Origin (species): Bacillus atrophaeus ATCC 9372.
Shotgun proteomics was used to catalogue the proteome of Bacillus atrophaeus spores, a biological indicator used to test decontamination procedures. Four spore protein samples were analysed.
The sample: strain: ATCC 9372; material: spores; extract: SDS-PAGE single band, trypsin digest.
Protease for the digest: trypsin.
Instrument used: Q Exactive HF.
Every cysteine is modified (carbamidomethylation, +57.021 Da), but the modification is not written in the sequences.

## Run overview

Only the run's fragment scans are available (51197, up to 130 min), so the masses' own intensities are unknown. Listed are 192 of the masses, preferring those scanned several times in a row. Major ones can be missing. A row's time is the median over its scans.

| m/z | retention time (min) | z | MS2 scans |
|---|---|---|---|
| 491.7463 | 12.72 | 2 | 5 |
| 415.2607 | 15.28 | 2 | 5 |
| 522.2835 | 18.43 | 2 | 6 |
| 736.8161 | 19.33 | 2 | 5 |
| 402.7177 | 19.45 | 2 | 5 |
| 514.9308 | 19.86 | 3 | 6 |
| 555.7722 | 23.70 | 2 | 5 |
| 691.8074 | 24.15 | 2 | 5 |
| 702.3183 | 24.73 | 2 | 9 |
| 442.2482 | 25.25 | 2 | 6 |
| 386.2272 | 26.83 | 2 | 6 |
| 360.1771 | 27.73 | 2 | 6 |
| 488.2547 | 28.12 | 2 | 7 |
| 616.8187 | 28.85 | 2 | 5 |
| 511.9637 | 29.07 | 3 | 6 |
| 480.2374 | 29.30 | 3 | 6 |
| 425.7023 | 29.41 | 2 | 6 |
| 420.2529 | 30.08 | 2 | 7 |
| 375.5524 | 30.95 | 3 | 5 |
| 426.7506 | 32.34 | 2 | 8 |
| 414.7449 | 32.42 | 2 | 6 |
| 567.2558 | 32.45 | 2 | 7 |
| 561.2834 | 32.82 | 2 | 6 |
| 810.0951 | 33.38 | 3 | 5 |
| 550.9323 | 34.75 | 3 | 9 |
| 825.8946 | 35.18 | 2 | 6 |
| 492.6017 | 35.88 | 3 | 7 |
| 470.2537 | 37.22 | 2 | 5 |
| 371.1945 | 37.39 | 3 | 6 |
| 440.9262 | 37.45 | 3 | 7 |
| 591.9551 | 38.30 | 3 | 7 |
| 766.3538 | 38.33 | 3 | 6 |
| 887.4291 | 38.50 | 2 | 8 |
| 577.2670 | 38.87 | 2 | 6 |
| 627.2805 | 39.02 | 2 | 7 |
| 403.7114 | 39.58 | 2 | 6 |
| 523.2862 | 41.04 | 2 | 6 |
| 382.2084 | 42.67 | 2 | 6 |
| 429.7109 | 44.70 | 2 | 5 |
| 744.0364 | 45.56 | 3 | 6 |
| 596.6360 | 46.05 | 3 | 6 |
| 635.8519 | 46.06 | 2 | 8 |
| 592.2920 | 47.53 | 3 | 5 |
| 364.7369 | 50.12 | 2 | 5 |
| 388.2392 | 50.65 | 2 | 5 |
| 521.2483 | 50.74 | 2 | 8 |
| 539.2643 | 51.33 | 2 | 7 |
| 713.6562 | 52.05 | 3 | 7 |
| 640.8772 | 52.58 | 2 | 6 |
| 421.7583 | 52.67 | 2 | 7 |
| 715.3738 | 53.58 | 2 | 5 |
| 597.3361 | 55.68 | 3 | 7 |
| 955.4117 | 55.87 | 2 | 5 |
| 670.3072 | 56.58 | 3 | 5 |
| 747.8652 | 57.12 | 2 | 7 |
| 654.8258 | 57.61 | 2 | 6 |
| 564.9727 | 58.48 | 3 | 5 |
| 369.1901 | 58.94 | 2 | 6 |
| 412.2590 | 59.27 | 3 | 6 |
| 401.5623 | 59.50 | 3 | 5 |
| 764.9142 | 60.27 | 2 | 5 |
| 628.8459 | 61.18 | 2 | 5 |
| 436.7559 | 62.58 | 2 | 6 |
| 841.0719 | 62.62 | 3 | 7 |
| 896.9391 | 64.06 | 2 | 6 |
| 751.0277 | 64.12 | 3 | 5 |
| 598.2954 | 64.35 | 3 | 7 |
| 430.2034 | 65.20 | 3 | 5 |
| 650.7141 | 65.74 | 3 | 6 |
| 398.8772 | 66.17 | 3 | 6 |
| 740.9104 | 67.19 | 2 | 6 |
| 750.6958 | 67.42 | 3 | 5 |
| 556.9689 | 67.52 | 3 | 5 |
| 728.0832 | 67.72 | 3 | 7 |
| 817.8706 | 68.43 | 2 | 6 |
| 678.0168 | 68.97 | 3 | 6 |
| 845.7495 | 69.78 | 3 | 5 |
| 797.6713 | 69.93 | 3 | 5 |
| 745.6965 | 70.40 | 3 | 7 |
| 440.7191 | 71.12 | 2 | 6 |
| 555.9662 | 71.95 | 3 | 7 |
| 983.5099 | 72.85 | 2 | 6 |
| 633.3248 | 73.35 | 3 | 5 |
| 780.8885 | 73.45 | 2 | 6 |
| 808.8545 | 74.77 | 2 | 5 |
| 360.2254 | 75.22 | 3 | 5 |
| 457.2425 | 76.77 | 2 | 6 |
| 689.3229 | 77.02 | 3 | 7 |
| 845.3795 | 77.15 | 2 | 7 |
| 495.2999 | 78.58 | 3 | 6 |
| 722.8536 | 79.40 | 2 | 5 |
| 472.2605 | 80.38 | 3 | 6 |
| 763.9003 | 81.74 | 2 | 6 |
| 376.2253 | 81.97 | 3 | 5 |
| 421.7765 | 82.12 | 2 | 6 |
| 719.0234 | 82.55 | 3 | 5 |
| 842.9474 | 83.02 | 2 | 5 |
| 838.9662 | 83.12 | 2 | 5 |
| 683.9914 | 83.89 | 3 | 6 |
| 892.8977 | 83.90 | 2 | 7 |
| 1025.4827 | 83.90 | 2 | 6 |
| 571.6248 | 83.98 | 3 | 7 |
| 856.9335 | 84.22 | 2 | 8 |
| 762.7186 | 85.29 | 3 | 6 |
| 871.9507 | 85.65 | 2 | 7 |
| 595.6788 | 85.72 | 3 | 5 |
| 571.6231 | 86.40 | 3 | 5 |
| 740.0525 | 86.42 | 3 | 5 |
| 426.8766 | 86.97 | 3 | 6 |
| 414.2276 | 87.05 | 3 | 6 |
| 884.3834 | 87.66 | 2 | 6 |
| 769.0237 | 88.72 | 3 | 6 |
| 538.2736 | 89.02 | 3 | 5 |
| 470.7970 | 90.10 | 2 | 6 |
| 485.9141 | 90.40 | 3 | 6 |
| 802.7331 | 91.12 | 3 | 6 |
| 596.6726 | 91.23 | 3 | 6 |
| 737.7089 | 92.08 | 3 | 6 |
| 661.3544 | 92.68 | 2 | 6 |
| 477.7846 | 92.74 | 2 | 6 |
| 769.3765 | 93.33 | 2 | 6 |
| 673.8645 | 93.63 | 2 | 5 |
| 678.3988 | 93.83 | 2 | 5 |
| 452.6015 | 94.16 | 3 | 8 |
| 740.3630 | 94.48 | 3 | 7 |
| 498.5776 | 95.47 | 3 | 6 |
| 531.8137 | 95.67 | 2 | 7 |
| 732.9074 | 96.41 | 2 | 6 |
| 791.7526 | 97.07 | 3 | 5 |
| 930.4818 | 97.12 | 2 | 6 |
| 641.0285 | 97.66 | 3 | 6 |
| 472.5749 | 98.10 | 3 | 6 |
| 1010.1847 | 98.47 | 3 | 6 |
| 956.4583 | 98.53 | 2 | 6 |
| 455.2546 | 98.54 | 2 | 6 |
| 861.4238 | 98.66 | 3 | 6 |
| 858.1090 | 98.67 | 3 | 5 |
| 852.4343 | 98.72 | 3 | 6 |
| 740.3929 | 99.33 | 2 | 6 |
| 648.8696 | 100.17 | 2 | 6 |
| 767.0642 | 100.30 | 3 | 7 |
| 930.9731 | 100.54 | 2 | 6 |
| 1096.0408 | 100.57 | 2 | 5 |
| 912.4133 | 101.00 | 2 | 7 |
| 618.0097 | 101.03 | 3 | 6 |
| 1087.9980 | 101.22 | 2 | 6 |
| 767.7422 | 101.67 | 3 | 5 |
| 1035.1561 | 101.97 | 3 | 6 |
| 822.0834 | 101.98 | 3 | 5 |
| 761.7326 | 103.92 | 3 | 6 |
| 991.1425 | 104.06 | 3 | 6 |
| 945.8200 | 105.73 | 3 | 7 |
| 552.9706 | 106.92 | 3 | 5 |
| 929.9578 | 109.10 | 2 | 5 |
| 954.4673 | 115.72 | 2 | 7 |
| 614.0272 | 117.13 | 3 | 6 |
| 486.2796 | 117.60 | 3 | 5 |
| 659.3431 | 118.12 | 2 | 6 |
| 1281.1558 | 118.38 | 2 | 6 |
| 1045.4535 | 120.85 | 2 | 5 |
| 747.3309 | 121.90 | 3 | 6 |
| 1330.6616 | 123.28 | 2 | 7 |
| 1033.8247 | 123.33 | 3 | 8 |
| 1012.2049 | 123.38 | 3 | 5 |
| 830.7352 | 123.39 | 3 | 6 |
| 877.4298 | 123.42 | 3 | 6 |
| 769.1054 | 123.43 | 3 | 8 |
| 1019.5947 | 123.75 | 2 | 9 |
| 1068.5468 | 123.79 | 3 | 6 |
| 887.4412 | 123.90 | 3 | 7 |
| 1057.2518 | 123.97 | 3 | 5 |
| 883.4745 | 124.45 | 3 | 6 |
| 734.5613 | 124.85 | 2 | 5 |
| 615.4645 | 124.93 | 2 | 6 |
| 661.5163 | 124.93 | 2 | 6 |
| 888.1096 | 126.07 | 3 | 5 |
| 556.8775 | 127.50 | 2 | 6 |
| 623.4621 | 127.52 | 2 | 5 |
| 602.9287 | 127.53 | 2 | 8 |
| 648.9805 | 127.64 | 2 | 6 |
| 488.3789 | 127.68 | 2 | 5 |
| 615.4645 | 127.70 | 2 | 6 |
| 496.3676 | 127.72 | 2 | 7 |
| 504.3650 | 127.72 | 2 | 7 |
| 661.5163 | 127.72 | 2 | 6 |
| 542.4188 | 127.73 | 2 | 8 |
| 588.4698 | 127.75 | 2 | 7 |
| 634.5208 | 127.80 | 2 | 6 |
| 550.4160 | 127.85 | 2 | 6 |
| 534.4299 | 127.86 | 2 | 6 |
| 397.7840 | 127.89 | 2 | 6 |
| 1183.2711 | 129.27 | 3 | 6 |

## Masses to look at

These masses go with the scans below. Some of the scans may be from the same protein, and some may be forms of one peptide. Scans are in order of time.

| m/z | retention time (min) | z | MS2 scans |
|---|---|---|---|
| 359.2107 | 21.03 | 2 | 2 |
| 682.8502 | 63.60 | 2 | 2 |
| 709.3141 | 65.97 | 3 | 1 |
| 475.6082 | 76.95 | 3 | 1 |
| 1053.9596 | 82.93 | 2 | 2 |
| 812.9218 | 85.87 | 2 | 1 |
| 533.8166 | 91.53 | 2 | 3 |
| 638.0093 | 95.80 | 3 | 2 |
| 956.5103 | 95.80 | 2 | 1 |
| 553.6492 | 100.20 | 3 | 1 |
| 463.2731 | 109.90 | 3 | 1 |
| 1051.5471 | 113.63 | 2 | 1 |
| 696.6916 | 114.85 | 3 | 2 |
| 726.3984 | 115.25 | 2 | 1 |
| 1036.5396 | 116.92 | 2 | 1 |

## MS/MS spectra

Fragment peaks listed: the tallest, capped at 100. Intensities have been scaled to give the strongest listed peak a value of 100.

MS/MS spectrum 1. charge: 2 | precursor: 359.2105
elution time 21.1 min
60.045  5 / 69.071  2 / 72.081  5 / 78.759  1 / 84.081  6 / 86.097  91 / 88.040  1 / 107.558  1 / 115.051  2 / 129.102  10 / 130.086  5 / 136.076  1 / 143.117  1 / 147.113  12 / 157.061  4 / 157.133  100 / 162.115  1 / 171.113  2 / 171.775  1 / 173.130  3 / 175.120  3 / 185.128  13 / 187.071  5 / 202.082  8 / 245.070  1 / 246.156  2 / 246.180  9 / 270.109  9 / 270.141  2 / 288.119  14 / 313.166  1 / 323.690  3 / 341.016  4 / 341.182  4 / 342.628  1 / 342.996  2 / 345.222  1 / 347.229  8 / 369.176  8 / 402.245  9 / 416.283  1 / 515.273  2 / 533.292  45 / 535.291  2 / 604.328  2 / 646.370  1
Peaks accounted for:
147.11  y1
246.18  y2
347.23  y3
533.29  y5
646.37  y6
323.69  y6++
185.13  b2
129.10  y1-H2O
130.09  y1-NH3
515.27  y5-H2O
157.13  a2
143.12  internal IG-CO
171.11  internal IG
187.07  internal GE
270.11  internal GET-H2O
288.12  internal GET
72.08  V immonium
84.08  K-NH3 immonium
86.10  L/I immonium
ID: AIGETVK
Match confidence: 98%
Protein: Aspartate--tRNA(Asp/Asn) ligase (aspS, A0ABM5LZS3)

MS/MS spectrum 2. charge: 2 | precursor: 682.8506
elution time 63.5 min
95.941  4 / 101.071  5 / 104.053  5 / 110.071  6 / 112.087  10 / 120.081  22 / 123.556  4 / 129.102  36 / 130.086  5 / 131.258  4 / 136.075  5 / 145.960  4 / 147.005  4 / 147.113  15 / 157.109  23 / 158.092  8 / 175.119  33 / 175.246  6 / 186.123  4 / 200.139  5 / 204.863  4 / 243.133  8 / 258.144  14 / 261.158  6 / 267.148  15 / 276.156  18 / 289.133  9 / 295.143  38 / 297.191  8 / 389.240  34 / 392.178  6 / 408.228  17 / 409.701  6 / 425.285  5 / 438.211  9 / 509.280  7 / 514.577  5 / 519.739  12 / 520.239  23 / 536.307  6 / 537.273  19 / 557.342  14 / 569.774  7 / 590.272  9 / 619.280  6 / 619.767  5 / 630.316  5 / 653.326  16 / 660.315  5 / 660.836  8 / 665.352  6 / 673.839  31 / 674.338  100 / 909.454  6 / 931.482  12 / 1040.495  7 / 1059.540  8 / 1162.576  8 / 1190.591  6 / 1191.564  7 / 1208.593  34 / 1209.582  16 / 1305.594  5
Peaks accounted for:
175.12  y1
909.45  y7
1040.50  y8
1208.59  y10
409.70  b7++
931.48  b8
1059.54  b9
1190.59  b10
157.11  y1-H2O
158.09  y1-NH3
289.13  y2-NH3
1191.56  y10-NH3
673.84  parent-H2O++
674.34  parent-NH3++
101.07  Q immonium
104.05  M immonium
112.09  R-NH3 immonium
120.08  F immonium
ID: RPAMFNTLQMR
Match confidence: 99%
Protein: Aspartate--tRNA(Asp/Asn) ligase (aspS, A0ABM5LZS3)

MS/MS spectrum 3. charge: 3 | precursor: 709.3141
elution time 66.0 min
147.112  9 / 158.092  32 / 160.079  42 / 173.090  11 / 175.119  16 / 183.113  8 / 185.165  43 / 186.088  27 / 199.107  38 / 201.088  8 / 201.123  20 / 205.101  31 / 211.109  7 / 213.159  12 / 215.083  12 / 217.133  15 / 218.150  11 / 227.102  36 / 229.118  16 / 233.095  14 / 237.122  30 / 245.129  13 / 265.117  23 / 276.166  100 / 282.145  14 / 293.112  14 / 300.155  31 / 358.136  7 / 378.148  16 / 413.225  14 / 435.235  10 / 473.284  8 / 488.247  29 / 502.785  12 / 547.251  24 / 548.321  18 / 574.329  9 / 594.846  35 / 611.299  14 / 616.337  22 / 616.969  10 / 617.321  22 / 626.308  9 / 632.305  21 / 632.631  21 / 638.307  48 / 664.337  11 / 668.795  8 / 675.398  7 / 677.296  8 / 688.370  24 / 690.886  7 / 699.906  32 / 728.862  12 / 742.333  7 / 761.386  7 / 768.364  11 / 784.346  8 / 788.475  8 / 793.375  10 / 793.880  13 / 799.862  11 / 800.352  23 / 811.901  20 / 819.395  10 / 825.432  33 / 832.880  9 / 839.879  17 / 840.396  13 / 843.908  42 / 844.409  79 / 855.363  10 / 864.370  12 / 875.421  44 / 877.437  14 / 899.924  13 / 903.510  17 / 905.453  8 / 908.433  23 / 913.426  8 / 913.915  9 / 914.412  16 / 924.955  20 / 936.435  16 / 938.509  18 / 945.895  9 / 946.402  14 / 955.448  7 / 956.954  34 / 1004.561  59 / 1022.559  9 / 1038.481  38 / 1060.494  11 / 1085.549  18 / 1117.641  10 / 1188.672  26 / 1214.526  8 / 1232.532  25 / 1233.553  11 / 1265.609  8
Peaks accounted for:
175.12  y1
276.17  y2
488.25  y4
616.34  y5
875.42  y8
1038.48  y9
1265.61  y11
742.33  y13++
799.86  y14++
864.37  y15++
945.90  y16++
233.10  b2
158.09  y1-NH3
855.36  y15-H2O++
913.92  y16-CH4SO++
215.08  b2-H2O
378.15  b3-H2O
205.10  a2
914.41  y16-CH4SO++ M+1
946.40  y16++ M+1
ID: MTYEDAM[Oxidation]NLYGSDKPDTR with an M+3 precursor
Match confidence: 90%
Protein: Aspartate--tRNA(Asp/Asn) ligase (aspS, A0ABM5LZS3)

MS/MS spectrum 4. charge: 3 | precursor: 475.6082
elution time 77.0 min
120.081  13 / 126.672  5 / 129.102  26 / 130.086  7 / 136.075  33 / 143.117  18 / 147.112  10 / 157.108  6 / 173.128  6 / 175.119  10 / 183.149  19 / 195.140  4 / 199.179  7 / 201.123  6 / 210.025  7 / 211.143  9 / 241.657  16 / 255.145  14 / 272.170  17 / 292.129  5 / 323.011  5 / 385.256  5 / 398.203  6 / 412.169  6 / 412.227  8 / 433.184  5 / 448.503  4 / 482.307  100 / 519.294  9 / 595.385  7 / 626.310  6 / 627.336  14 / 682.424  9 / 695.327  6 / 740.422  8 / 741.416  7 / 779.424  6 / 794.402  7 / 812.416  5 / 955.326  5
Peaks accounted for:
175.12  y1
272.17  y2
385.26  y3
482.31  y4
241.66  y4++
595.39  y5
682.42  y6
157.11  y1-H2O
255.15  y2-NH3
398.20  b4-H2O
626.31  b6-H2O
812.42  b8-H2O
173.13  internal SL-CO
183.15  internal LP-CO
201.12  internal SL
211.14  internal LP
ID: ETKGVEVSLPLPR
Match confidence: 99%
Protein: Aspartate--tRNA(Asp/Asn) ligase (aspS, A0ABM5LZS3)

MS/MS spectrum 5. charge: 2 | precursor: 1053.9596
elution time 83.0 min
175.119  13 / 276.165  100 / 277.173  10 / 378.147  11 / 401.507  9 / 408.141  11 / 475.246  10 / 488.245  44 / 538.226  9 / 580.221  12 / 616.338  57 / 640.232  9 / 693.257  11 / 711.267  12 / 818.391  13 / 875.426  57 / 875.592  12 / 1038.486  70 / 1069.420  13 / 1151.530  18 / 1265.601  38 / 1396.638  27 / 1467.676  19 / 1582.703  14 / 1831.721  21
Peaks accounted for:
175.12  y1
276.17  y2
488.25  y4
616.34  y5
818.39  y7
875.43  y8
1038.49  y9
1265.60  y11
1396.64  y12
1467.68  y13
1582.70  y14
640.23  b5
711.27  b6
1069.42  b9
1831.72  b16
378.15  b3-H2O
693.26  b6-H2O
408.14  internal YED
ID: MTYEDAMNLYGSDKPDTR
Match confidence: 99%
Protein: Aspartate--tRNA(Asp/Asn) ligase (aspS, A0ABM5LZS3)

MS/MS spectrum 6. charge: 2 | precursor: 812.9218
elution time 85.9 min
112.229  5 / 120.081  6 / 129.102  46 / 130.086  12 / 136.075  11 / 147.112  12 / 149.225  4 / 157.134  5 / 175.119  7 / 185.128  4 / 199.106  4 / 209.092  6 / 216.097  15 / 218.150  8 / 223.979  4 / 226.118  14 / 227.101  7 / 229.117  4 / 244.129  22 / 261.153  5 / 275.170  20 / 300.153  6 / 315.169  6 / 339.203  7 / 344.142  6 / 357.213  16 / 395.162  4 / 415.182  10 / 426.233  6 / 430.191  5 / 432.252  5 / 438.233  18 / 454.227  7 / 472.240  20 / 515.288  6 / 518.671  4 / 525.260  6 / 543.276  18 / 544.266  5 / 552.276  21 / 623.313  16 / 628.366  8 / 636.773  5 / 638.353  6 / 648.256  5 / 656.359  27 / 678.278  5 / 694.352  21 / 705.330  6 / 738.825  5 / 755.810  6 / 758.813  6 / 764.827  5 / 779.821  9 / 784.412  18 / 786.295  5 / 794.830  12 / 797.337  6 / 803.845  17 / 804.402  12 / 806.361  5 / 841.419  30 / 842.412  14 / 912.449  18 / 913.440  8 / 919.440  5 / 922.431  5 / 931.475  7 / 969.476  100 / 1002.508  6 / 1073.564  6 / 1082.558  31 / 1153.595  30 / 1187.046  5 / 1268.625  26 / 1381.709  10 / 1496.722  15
Peaks accounted for:
147.11  y1
218.15  y2
275.17  y3
438.23  y4
552.28  y5
623.31  y6
694.35  y7
841.42  y8
912.45  y9
969.48  y10
1082.56  y11
1153.60  y12
1268.63  y13
1381.71  y14
1496.72  y15
244.13  b2
357.21  b3
472.24  b4
543.28  b5
656.36  b6
784.41  b8
931.48  b9
1073.56  b11
129.10  y1-H2O
130.09  y1-NH3
226.12  b2-H2O
227.10  b2-NH3
339.20  b3-H2O
454.23  b4-H2O
525.26  b5-H2O
638.35  b6-H2O
628.37  a6
804.40  parent-NH3++
157.13  internal AL-CO
185.13  internal AL
229.12  internal DI
300.15  internal IDA
344.14  internal DID
415.18  internal DIDA
120.08  F immonium
136.08  Y immonium
ID: KDIDALGAFAANYGAK
Match confidence: 99%
Protein: Aspartate--tRNA(Asp/Asn) ligase (aspS, A0ABM5LZS3)

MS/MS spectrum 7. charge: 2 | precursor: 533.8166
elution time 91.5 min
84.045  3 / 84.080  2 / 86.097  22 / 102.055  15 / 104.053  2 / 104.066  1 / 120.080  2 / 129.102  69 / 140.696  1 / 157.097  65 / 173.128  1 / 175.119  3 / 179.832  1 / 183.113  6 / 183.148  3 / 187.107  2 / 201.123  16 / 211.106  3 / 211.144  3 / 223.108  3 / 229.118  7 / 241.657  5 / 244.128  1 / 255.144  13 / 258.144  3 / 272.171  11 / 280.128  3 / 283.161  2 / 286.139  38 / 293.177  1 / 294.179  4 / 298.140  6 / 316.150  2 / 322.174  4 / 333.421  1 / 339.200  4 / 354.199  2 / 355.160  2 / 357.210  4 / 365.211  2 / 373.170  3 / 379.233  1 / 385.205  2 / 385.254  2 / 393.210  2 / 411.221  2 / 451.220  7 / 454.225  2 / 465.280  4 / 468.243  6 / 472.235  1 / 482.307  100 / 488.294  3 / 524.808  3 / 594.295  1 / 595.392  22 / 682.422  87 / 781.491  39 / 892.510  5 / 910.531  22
Against scan 4, this peptide measures about 358.18 Da lighter. Shared peaks include that scan's y1, y2, y3, y4, y5 and y6.
Peaks accounted for:
175.12  y1
272.17  y2
385.25  y3
482.31  y4
595.39  y5
682.42  y6
781.49  y7
910.53  y8
157.10  b2
286.14  b3
385.21  b4
472.24  b5
892.51  b9
255.14  y2-NH3
465.28  y4-NH3
454.23  b5-H2O
129.10  a2
258.14  a3
357.21  a4
524.81  parent-H2O++
173.13  internal SL-CO
183.11  internal SL-H2O
183.15  internal LP-CO
187.11  internal VS
201.12  internal SL
211.11  internal VE-H2O
211.14  internal LP
229.12  internal VE
298.14  internal EVS-H2O
316.15  internal EVS
84.05  E-H2O immonium
86.10  L/I immonium
102.06  E immonium
ID: GVEVSLPLPR
Match confidence: 99%
Protein: Aspartate--tRNA(Asp/Asn) ligase (aspS, A0ABM5LZS3)

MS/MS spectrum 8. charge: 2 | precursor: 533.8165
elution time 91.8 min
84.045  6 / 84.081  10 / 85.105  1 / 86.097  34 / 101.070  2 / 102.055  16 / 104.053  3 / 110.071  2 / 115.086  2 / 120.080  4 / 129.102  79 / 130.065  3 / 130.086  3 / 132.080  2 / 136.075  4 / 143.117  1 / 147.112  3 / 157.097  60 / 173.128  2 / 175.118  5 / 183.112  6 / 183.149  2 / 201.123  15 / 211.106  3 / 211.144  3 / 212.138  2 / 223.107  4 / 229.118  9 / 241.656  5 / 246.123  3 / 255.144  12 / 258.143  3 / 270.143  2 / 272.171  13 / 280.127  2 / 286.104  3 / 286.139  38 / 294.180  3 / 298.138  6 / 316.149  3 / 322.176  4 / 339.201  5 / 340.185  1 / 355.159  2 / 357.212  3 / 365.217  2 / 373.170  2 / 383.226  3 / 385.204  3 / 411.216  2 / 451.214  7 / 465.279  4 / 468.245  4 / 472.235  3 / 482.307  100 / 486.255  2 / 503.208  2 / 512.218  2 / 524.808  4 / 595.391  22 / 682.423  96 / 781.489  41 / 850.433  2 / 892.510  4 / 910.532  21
The same precursor as scan 7 and at about the same time. Recurring here: that scan's b9, y1, y2, y4, y5, y6, y7 and y8.
Peaks accounted for:
175.12  y1
272.17  y2
482.31  y4
595.39  y5
682.42  y6
781.49  y7
910.53  y8
157.10  b2
286.14  b3
385.20  b4
472.24  b5
892.51  b9
255.14  y2-NH3
465.28  y4-NH3
129.10  a2
258.14  a3
357.21  a4
524.81  parent-H2O++
173.13  internal SL-CO
183.11  internal SL-H2O
183.15  internal LP-CO
201.12  internal SL
211.11  internal VE-H2O
211.14  internal LP
229.12  internal VE
298.14  internal EVS-H2O
316.15  internal EVS
84.05  E-H2O immonium
86.10  L/I immonium
102.06  E immonium
ID: GVEVSLPLPR
Match confidence: 99%
Protein: Aspartate--tRNA(Asp/Asn) ligase (aspS, A0ABM5LZS3)

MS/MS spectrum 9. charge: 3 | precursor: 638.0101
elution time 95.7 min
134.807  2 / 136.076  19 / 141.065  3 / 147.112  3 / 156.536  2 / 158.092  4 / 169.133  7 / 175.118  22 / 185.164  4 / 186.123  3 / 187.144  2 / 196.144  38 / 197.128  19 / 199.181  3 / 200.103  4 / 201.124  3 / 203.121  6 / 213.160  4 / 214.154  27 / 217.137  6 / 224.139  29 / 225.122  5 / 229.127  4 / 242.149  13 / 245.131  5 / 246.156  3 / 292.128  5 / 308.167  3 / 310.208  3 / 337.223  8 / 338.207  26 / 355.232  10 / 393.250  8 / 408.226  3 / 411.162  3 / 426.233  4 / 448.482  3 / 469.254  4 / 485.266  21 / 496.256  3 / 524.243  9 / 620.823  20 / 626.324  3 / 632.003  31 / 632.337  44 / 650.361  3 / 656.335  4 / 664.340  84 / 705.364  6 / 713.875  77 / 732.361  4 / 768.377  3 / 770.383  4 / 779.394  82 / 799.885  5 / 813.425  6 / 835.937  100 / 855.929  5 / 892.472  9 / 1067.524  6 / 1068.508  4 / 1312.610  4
Peaks accounted for:
175.12  y1
246.16  y2
650.36  y5
813.43  y6
485.27  y7++
620.82  y10++
664.34  y11++
713.88  y12++
779.39  y13++
835.94  y14++
892.47  y15++
242.15  b2
355.23  b3
158.09  y1-NH3
229.13  y2-NH3
1067.52  y8-NH3
705.36  y12-NH3++
770.38  y13-H2O++
224.14  b2-H2O
225.12  b2-NH3
337.22  b3-H2O
338.21  b3-NH3
214.15  a2
632.00  parent-H2O+++
632.34  parent-NH3+++
217.14  internal LM-CO
245.13  internal LM
292.13  internal YQ
136.08  Y immonium
ID: QLLMVSGVDRYYQIAR
Match confidence: 99%
Protein: Aspartate--tRNA(Asp/Asn) ligase (aspS, A0ABM5LZS3)

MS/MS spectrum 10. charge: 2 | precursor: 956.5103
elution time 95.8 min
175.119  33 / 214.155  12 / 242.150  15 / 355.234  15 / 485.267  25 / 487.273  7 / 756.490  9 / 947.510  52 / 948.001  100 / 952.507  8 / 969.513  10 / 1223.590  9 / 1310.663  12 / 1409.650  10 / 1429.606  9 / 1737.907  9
Same neutral mass as scan 9, in a different charge state and at about the same time. The peaks in common include scan 9's b2, b3 and y1.
Peaks accounted for:
175.12  y1
242.15  b2
355.23  b3
1737.91  b15
952.51  y7-NH3
1310.66  y11-NH3
214.16  a2
947.51  parent-H2O++
948.00  parent-NH3++
ID: QLLMVSGVDRYYQIAR
Match confidence: 90%
Protein: Aspartate--tRNA(Asp/Asn) ligase (aspS, A0ABM5LZS3)

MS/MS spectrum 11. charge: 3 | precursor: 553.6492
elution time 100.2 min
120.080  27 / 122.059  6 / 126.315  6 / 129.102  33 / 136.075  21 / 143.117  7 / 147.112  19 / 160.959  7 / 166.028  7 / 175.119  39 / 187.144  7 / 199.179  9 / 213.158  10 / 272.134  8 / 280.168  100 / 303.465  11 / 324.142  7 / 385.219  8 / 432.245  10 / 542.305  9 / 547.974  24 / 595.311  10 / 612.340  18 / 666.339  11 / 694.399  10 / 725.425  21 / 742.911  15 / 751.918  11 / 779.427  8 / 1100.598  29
Peaks accounted for:
175.12  y1
280.17  y4++
694.40  y12++
751.92  y13++
272.13  b2
385.22  b3
612.34  b6
725.43  b7
1100.60  b10
742.91  b13++
542.31  y4-NH3
595.31  b6-NH3
547.97  parent-NH3+++
120.08  F immonium
ID: RDLGGLIFIDLRDR
Match confidence: 99%
Protein: Aspartate--tRNA(Asp/Asn) ligase (aspS, A0ABM5LZS3)

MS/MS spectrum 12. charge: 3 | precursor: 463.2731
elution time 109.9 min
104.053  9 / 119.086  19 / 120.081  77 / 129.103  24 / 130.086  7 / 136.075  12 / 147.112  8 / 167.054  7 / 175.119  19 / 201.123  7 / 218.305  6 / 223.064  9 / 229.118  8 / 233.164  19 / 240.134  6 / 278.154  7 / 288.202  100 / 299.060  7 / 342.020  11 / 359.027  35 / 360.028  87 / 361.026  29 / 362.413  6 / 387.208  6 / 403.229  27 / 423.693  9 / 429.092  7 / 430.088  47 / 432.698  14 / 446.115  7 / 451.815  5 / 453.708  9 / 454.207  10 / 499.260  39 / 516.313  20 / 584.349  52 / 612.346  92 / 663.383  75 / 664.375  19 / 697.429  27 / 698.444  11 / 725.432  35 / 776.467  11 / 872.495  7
Against scan 11, this peptide measures about 271.13 Da lighter. The peaks in common include that scan's b6, b7 and y1.
Peaks accounted for:
175.12  y1
288.20  y2
403.23  y3
516.31  y4
663.38  y5
776.47  y6
499.26  b5
612.35  b6
725.43  b7
872.50  b8
584.35  a6
201.12  internal DL-CO
229.12  internal DL
120.08  F immonium
ID: RDLGGLIFIDLR
Match confidence: 99%
Protein: Aspartate--tRNA(Asp/Asn) ligase (aspS, A0ABM5LZS3)

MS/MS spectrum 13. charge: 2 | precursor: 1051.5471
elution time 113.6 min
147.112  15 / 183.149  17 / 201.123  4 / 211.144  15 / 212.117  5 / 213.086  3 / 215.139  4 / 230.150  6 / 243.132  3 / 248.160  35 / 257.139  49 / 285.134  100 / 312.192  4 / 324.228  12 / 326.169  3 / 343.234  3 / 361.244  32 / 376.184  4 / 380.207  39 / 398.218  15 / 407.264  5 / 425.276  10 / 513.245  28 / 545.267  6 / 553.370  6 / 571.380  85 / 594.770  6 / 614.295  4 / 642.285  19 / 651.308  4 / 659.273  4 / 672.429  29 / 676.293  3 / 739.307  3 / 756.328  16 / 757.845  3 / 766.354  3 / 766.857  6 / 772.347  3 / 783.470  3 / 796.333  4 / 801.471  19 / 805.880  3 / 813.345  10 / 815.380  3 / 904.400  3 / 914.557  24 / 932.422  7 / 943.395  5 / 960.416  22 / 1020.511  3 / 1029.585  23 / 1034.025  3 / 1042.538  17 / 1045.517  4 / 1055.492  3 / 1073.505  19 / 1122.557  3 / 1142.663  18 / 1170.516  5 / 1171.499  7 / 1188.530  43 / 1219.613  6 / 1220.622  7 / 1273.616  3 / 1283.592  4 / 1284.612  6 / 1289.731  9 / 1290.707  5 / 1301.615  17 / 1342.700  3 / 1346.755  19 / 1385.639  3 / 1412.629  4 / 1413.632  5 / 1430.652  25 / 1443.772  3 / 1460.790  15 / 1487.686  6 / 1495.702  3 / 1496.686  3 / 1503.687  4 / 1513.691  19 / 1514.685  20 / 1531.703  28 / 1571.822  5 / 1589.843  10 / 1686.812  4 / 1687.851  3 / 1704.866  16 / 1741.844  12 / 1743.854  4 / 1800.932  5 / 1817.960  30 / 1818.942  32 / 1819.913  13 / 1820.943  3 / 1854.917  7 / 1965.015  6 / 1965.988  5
Peaks accounted for:
147.11  y1
248.16  y2
361.24  y3
571.38  y5
672.43  y6
801.47  y7
914.56  y8
1029.59  y9
1142.66  y10
1289.73  y11
1346.76  y12
1460.79  y13
1589.84  y14
1704.87  y15
1817.96  y16
1965.02  y17
285.13  b2
398.22  b3
513.25  b4
642.29  b5
756.33  b6
813.35  b7
960.42  b8
1073.51  b9
1188.53  b10
594.77  b10++
1301.62  b11
651.31  b11++
1430.65  b12
1531.70  b13
766.35  b13++
1741.84  b15
1854.92  b16
230.15  y2-H2O
343.23  y3-H2O
553.37  y5-H2O
1443.77  y13-NH3
1571.82  y14-H2O
1687.85  y15-NH3
1800.93  y16-NH3
380.21  b3-H2O
739.31  b6-NH3
796.33  b7-NH3
943.40  b8-NH3
1055.49  b9-H2O
1170.52  b10-H2O
1171.50  b10-NH3
1283.59  b11-H2O
1413.63  b12-NH3
1513.69  b13-H2O
1514.69  b13-NH3
757.85  b13-NH3++
805.88  b14-H2O++
257.14  a2
614.30  a5
932.42  a8
1273.62  a11
1042.54  parent-H2O++
183.15  internal PI-CO
211.14  internal PI
215.14  internal LT
243.13  internal IE
312.19  internal TPI
324.23  internal PIL
376.18  internal FLD
425.28  internal TPIL
766.86  b13++ M+1
ID: HFLDENGFLDIETPILTK
Match confidence: 99%
Protein: Aspartate--tRNA(Asp/Asn) ligase (aspS, A0ABM5LZS3)

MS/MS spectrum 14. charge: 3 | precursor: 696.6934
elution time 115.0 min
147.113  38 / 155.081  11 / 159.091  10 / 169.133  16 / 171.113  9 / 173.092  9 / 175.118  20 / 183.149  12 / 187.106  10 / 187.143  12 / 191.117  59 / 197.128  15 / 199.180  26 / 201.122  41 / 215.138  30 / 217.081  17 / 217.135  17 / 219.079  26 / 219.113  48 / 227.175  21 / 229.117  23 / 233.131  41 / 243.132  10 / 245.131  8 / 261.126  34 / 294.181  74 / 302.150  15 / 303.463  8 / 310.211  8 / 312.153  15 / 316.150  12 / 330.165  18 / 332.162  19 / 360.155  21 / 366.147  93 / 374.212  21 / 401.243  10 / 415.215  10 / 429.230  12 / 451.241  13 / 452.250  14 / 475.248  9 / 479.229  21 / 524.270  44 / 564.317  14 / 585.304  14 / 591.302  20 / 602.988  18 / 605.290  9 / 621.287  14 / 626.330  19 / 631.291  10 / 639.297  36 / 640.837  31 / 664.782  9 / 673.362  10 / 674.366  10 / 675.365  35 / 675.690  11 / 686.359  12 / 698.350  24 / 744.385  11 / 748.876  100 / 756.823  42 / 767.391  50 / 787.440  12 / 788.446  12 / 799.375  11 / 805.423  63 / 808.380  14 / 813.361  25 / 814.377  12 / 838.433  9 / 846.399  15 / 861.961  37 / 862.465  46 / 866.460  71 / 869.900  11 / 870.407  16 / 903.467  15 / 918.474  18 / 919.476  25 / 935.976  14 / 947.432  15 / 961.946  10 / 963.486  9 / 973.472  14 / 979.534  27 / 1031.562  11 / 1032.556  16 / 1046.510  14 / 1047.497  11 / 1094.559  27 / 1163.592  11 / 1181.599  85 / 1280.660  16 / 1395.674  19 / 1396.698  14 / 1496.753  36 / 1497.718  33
Peaks accounted for:
147.11  y1
294.18  y2
524.27  y4
639.30  y5
767.39  y6
866.46  y7
979.53  y8
1094.56  y9
1181.60  y10
591.30  y10++
1280.66  y11
640.84  y11++
1395.67  y12
698.35  y12++
1496.75  y13
748.88  y13++
805.42  y14++
861.96  y15++
219.11  b2
366.15  b3
479.23  b4
808.38  b7
621.29  y5-H2O
1163.59  y10-H2O
302.15  b3-CH4SO
744.39  b7-CH4SO
191.12  a2
187.11  internal VS
187.14  internal LT-CO
197.13  internal LT-H2O
199.18  internal LL-CO
201.12  internal DI-CO
215.14  internal LT
217.08  internal TD
219.08  internal AM[Oxidation]
227.18  internal LL
229.12  internal DI
233.13  internal M[Oxidation]L-CO
261.13  internal M[Oxidation]L
312.15  internal LTD-H2O
316.15  internal TDV
330.17  internal LTD
332.16  internal AM[Oxidation]L
374.21  internal M[Oxidation]LL
415.22  internal VSDI
429.23  internal LTDV
862.47  y15++ M+1
ID: FAM[Oxidation]LLTDVSDIVKDTEFK
Match confidence: 99%
Protein: Aspartate--tRNA(Asp/Asn) ligase (aspS, A0ABM5LZS3)

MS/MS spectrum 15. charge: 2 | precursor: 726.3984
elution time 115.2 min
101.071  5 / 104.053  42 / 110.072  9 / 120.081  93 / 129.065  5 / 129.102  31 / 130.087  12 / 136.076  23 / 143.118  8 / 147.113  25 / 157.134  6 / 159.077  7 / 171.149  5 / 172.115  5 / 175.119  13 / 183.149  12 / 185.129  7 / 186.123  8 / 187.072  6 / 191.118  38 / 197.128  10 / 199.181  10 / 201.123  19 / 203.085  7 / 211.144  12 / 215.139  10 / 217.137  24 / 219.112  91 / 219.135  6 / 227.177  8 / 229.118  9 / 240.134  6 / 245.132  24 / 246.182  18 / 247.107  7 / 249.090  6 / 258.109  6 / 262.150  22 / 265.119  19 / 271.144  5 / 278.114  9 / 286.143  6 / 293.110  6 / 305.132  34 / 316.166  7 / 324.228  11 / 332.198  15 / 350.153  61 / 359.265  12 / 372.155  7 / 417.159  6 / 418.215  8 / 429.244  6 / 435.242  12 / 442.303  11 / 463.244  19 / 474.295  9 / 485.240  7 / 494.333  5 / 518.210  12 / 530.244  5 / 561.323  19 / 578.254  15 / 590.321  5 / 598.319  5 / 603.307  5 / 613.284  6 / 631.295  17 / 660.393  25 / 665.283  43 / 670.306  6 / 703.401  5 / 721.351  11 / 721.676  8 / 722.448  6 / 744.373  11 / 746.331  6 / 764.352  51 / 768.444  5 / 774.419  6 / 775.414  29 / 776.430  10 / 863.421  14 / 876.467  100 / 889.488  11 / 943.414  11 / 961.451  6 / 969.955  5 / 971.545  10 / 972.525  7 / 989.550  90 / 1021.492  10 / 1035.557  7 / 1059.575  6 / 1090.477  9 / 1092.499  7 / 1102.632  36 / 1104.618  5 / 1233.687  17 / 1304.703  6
Peaks accounted for:
147.11  y1
246.18  y2
359.27  y3
474.30  y4
561.32  y5
660.39  y6
775.41  y7
876.47  y8
989.55  y9
1102.63  y10
1233.69  y11
1304.70  y12
219.11  b2
350.15  b3
129.10  y1-H2O
130.09  y1-NH3
971.55  y9-H2O
972.53  y9-NH3
191.12  a2
197.13  internal LT-H2O
199.18  internal LL-CO
201.12  internal DI-CO
203.09  internal AM
215.14  internal LT
217.14  internal ML-CO
227.18  internal LL
229.12  internal DI
245.13  internal ML
417.16  internal DVSD
104.05  M immonium
120.08  F immonium
ID: FAMLLTDVSDIVK
Match confidence: 90%
Protein: Aspartate--tRNA(Asp/Asn) ligase (aspS, A0ABM5LZS3)

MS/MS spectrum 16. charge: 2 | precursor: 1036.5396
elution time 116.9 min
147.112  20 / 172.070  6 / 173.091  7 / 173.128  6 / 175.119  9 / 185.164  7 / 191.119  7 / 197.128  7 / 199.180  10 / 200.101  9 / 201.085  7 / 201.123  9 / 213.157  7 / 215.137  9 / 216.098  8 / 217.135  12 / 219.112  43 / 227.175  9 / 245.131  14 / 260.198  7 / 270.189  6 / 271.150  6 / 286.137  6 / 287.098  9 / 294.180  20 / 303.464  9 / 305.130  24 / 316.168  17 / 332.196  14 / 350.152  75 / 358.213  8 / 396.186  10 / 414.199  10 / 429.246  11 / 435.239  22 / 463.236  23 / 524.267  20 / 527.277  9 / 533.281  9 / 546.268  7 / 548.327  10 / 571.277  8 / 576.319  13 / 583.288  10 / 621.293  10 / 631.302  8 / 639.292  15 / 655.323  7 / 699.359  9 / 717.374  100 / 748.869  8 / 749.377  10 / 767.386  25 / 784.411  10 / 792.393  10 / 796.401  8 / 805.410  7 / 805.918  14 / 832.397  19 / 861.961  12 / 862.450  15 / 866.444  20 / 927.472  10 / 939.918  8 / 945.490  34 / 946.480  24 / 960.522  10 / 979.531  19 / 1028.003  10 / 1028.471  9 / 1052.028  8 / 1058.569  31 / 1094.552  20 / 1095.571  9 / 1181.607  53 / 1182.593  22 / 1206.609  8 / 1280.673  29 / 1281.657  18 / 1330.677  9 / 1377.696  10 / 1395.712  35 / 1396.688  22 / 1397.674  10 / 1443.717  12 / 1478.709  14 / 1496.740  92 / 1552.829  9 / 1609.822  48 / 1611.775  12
Against scan 14, the neutral mass is about 15.99 Da lighter. Recurring here: scan 14's y8, y9, y10, y11, y13, y13++, y14++ and y15++. Shifted by that mass: that scan's b3 to 350.15, b4 to 463.24, b7 to 792.39.
Peaks accounted for:
147.11  y1
294.18  y2
524.27  y4
639.29  y5
767.39  y6
979.53  y8
1094.55  y9
1181.61  y10
1280.67  y11
1395.71  y12
1496.74  y13
748.87  y13++
1609.82  y14
805.41  y14++
861.96  y15++
927.47  y16++
219.11  b2
350.15  b3
463.24  b4
576.32  b5
792.39  b7
1206.61  b11
621.29  y5-H2O
749.38  y6-H2O
1377.70  y12-H2O
1478.71  y13-H2O
796.40  y14-H2O++
191.12  a2
435.24  a4
548.33  a5
1028.00  parent-NH3++
185.16  internal IV-CO
197.13  internal LT-H2O
199.18  internal LL-CO
213.16  internal IV
215.14  internal LT
217.14  internal ML-CO
227.18  internal LL
245.13  internal ML
316.17  internal AML
358.21  internal MLL
805.92  y14++ M+1
ID: FAMLLTDVSDIVKDTEFK
Match confidence: 99%
Protein: Aspartate--tRNA(Asp/Asn) ligase (aspS, A0ABM5LZS3)

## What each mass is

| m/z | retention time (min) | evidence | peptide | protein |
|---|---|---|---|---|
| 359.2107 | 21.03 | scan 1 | AIGETVK | aspS |
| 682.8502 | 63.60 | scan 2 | RPAMFNTLQMR | aspS |
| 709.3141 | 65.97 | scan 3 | MTYEDAM[Oxidation]NLYGSDKPDTR with an M+3 precursor | aspS |
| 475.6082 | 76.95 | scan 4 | ETKGVEVSLPLPR | aspS |
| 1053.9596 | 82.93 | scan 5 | MTYEDAMNLYGSDKPDTR | aspS |
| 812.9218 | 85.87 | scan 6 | KDIDALGAFAANYGAK | aspS |
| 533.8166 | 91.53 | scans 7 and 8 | GVEVSLPLPR | aspS |
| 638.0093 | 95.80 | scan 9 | QLLMVSGVDRYYQIAR | aspS |
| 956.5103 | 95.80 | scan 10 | QLLMVSGVDRYYQIAR | aspS |
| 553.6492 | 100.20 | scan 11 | RDLGGLIFIDLRDR | aspS |
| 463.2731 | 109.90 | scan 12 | RDLGGLIFIDLR | aspS |
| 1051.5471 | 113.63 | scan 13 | HFLDENGFLDIETPILTK | aspS |
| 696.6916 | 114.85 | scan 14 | FAM[Oxidation]LLTDVSDIVKDTEFK | aspS |
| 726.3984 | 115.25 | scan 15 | FAMLLTDVSDIVK | aspS |
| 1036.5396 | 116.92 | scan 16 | FAMLLTDVSDIVKDTEFK | aspS |

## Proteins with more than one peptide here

- Scans 1, 2, 3, 4, 5, 6, 7, 8, 9, 10, 11, 12, 13, 14, 15 and 16: 12 peptides of Aspartate--tRNA(Asp/Asn) ligase (aspS, A0ABM5LZS3). These scans cover residues 15-21, 30-43, 137-147, 156-173, 205-220, 264-312 and 339-354 of its 592 residues.